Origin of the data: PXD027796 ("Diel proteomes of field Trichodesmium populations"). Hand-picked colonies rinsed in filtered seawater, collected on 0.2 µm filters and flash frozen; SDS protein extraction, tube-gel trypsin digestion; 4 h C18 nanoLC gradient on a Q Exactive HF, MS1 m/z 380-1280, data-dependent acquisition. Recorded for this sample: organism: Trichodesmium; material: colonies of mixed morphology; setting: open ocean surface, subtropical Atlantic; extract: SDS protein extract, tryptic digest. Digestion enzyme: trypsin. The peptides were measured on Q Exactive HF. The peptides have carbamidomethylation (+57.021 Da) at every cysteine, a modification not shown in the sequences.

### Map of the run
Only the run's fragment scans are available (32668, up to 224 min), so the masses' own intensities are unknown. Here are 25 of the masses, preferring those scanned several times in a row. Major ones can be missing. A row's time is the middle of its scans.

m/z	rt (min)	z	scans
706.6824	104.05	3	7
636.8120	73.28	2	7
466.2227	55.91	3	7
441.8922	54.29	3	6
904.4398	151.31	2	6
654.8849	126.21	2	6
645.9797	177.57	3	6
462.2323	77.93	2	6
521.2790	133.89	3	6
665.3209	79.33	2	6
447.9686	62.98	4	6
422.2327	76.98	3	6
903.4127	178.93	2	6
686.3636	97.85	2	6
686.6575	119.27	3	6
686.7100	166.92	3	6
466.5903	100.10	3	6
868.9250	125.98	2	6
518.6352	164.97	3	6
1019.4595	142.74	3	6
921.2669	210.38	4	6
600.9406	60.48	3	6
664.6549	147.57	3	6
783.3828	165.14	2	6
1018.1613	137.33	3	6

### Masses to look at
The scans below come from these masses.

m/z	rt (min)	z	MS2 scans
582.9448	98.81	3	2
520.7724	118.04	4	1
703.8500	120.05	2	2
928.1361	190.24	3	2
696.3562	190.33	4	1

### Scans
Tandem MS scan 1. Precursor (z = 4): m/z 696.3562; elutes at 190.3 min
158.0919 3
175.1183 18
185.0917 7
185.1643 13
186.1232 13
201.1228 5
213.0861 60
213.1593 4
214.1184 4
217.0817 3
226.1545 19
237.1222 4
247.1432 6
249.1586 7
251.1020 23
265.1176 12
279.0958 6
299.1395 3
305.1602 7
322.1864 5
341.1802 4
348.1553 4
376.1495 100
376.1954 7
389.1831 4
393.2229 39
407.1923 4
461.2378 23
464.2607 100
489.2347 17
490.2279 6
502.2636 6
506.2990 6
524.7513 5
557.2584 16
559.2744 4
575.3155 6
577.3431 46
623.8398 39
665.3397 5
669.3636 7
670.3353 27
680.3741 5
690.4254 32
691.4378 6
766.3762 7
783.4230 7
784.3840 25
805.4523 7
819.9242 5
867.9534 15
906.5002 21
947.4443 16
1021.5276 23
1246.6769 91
Peak assignments:
175.1183  y1
322.1864  y2
393.2229  y3
464.2607  y4
577.3431  y5
690.4254  y6
805.4523  y7
906.5002  y8
1021.5276  y9
575.3155  y10++
1246.6769  y11
623.8398  y11++
867.9534  y15++
279.0958  b2
407.1923  b3
784.3840  b6
947.4443  b7
524.7513  b8++
158.0919  y1-NH3
305.1602  y2-NH3
376.1954  y3-NH3
389.1831  b3-H2O
502.2636  b4-H2O
766.3762  b6-H2O
251.1020  a2
185.0917  int. PD-CO
213.0861  int. PD
217.0817  int. DT
226.1545  int. PK
237.1222  int. TY-CO
265.1176  int. TY
341.1802  int. PKD
376.1495  int. PDY
489.2347  int. PDYI
506.2990  int. YKLT
557.2584  int. PKDTD
670.3353  int. PKDTDL
Match: DYKLTYYTPDYIPKDTDLLAAFR (secure, 99%)

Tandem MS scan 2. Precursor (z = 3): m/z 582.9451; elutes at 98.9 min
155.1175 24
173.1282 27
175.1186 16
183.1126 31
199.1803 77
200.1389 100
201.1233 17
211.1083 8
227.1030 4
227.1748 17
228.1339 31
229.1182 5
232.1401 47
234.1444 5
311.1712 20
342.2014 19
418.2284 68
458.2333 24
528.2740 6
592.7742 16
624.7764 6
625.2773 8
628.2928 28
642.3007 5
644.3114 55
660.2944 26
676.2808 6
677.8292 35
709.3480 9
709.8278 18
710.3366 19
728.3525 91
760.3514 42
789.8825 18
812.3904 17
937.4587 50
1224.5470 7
Peak assignments:
175.1186  y1
232.1401  y2
458.2333  y4
644.3114  y5
624.7764  y10++
660.2944  y11++
228.1339  b2
592.7742  y10-CH4SO++
628.2928  y11-CH4SO++
211.1083  b2-NH3
200.1389  a2
625.2773  y10++ M+1
Match: NLQAAGM[Oxidation]ERDWPEGR via the M+1 peak (favoured, 80%); alternatively NLQAAGMERDW[Oxidation]PEGR via the M+1 peak (outside chance, 5%)

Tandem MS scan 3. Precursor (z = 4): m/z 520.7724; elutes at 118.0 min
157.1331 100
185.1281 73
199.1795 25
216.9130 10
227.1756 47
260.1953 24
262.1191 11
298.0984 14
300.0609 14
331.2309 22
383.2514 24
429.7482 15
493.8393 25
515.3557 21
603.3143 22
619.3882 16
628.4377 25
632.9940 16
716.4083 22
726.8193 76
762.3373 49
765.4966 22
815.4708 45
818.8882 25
Peak assignments:
260.1953  y2
331.2309  y3
515.3557  y5
628.4377  y6
765.4966  y7
383.2514  y7++
185.1281  b2
726.8193  b13++
818.8882  b15++
157.1331  a2
298.0984  int. CH
Match: LAACCHVTTETAHLAIALK (probable, 90%)

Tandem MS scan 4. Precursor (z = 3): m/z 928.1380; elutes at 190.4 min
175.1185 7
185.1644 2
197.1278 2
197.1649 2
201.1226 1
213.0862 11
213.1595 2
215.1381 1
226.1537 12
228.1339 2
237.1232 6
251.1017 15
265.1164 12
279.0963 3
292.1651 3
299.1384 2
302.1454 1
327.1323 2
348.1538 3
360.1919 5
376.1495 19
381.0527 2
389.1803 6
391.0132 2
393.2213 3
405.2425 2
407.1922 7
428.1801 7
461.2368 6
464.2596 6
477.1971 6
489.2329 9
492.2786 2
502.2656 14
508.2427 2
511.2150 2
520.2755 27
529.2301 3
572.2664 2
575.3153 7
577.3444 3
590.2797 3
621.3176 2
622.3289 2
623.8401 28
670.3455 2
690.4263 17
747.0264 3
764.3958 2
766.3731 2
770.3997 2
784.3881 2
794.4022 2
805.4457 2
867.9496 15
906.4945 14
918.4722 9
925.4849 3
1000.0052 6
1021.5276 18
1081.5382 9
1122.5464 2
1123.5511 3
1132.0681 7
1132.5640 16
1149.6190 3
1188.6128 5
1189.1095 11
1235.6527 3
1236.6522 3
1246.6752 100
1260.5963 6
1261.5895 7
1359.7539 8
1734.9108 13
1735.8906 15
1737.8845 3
Same neutral mass as scan 1, at another charge and at about the same time. Recurring here: that scan's y6, y7, y8, y9, y10++, y11, y11++ and y15++.
Peak assignments:
175.1185  y1
393.2213  y3
464.2596  y4
577.3444  y5
690.4263  y6
805.4457  y7
906.4945  y8
1021.5276  y9
1149.6190  y10
575.3153  y10++
1246.6752  y11
623.8401  y11++
1359.7539  y12
1734.9108  y15
867.9496  y15++
918.4722  y16++
1000.0052  y17++
1081.5382  y18++
1132.0681  y19++
1188.6128  y20++
279.0963  b2
407.1922  b3
520.2755  b4
621.3176  b5
784.3881  b6
1123.5511  y19-NH3++
389.1803  b3-H2O
502.2656  b4-H2O
766.3731  b6-H2O
251.1017  a2
492.2786  a4
197.1278  int. LT-H2O
213.0862  int. PD
215.1381  int. LT
226.1537  int. PK
237.1232  int. TY-CO
265.1164  int. TY
292.1651  int. YK
299.1384  int. YY-CO
327.1323  int. YY
376.1495  int. PDY
428.1801  int. TYY
477.1971  int. YTPD
489.2329  int. PDYI
529.2301  int. TYYT
1132.5640  y19++ M+1
1189.1095  y20++ M+1
Match: DYKLTYYTPDYIPKDTDLLAAFR (secure, 99%)

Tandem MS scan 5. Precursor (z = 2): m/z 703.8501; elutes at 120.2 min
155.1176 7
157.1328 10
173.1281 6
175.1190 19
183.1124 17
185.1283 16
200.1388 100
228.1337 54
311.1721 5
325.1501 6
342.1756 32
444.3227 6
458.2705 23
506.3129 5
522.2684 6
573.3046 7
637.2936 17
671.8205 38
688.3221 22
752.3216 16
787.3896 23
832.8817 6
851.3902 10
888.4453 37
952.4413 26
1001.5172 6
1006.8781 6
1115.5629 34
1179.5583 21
Peak assignments:
175.1190  y1
522.2684  y4
637.2936  y5
752.3216  y6
851.3902  y7
952.4413  y8
1179.5583  y10
228.1337  b2
342.1756  b3
458.2705  y4-CH4SO
688.3221  y6-CH4SO
787.3896  y7-CH4SO
1001.5172  y9-CH4SO
1115.5629  y10-CH4SO
325.1501  b3-NH3
200.1388  a2
Match: NINLTVDDSLM[Oxidation]R (secure, 99%)

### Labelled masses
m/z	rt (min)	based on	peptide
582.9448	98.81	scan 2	NLQAAGM[Oxidation]ERDWPEGR via the M+1 peak (site uncertain)
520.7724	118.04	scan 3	LAACCHVTTETAHLAIALK
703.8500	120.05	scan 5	NINLTVDDSLM[Oxidation]R
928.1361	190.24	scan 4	DYKLTYYTPDYIPKDTDLLAAFR
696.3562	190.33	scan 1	DYKLTYYTPDYIPKDTDLLAAFR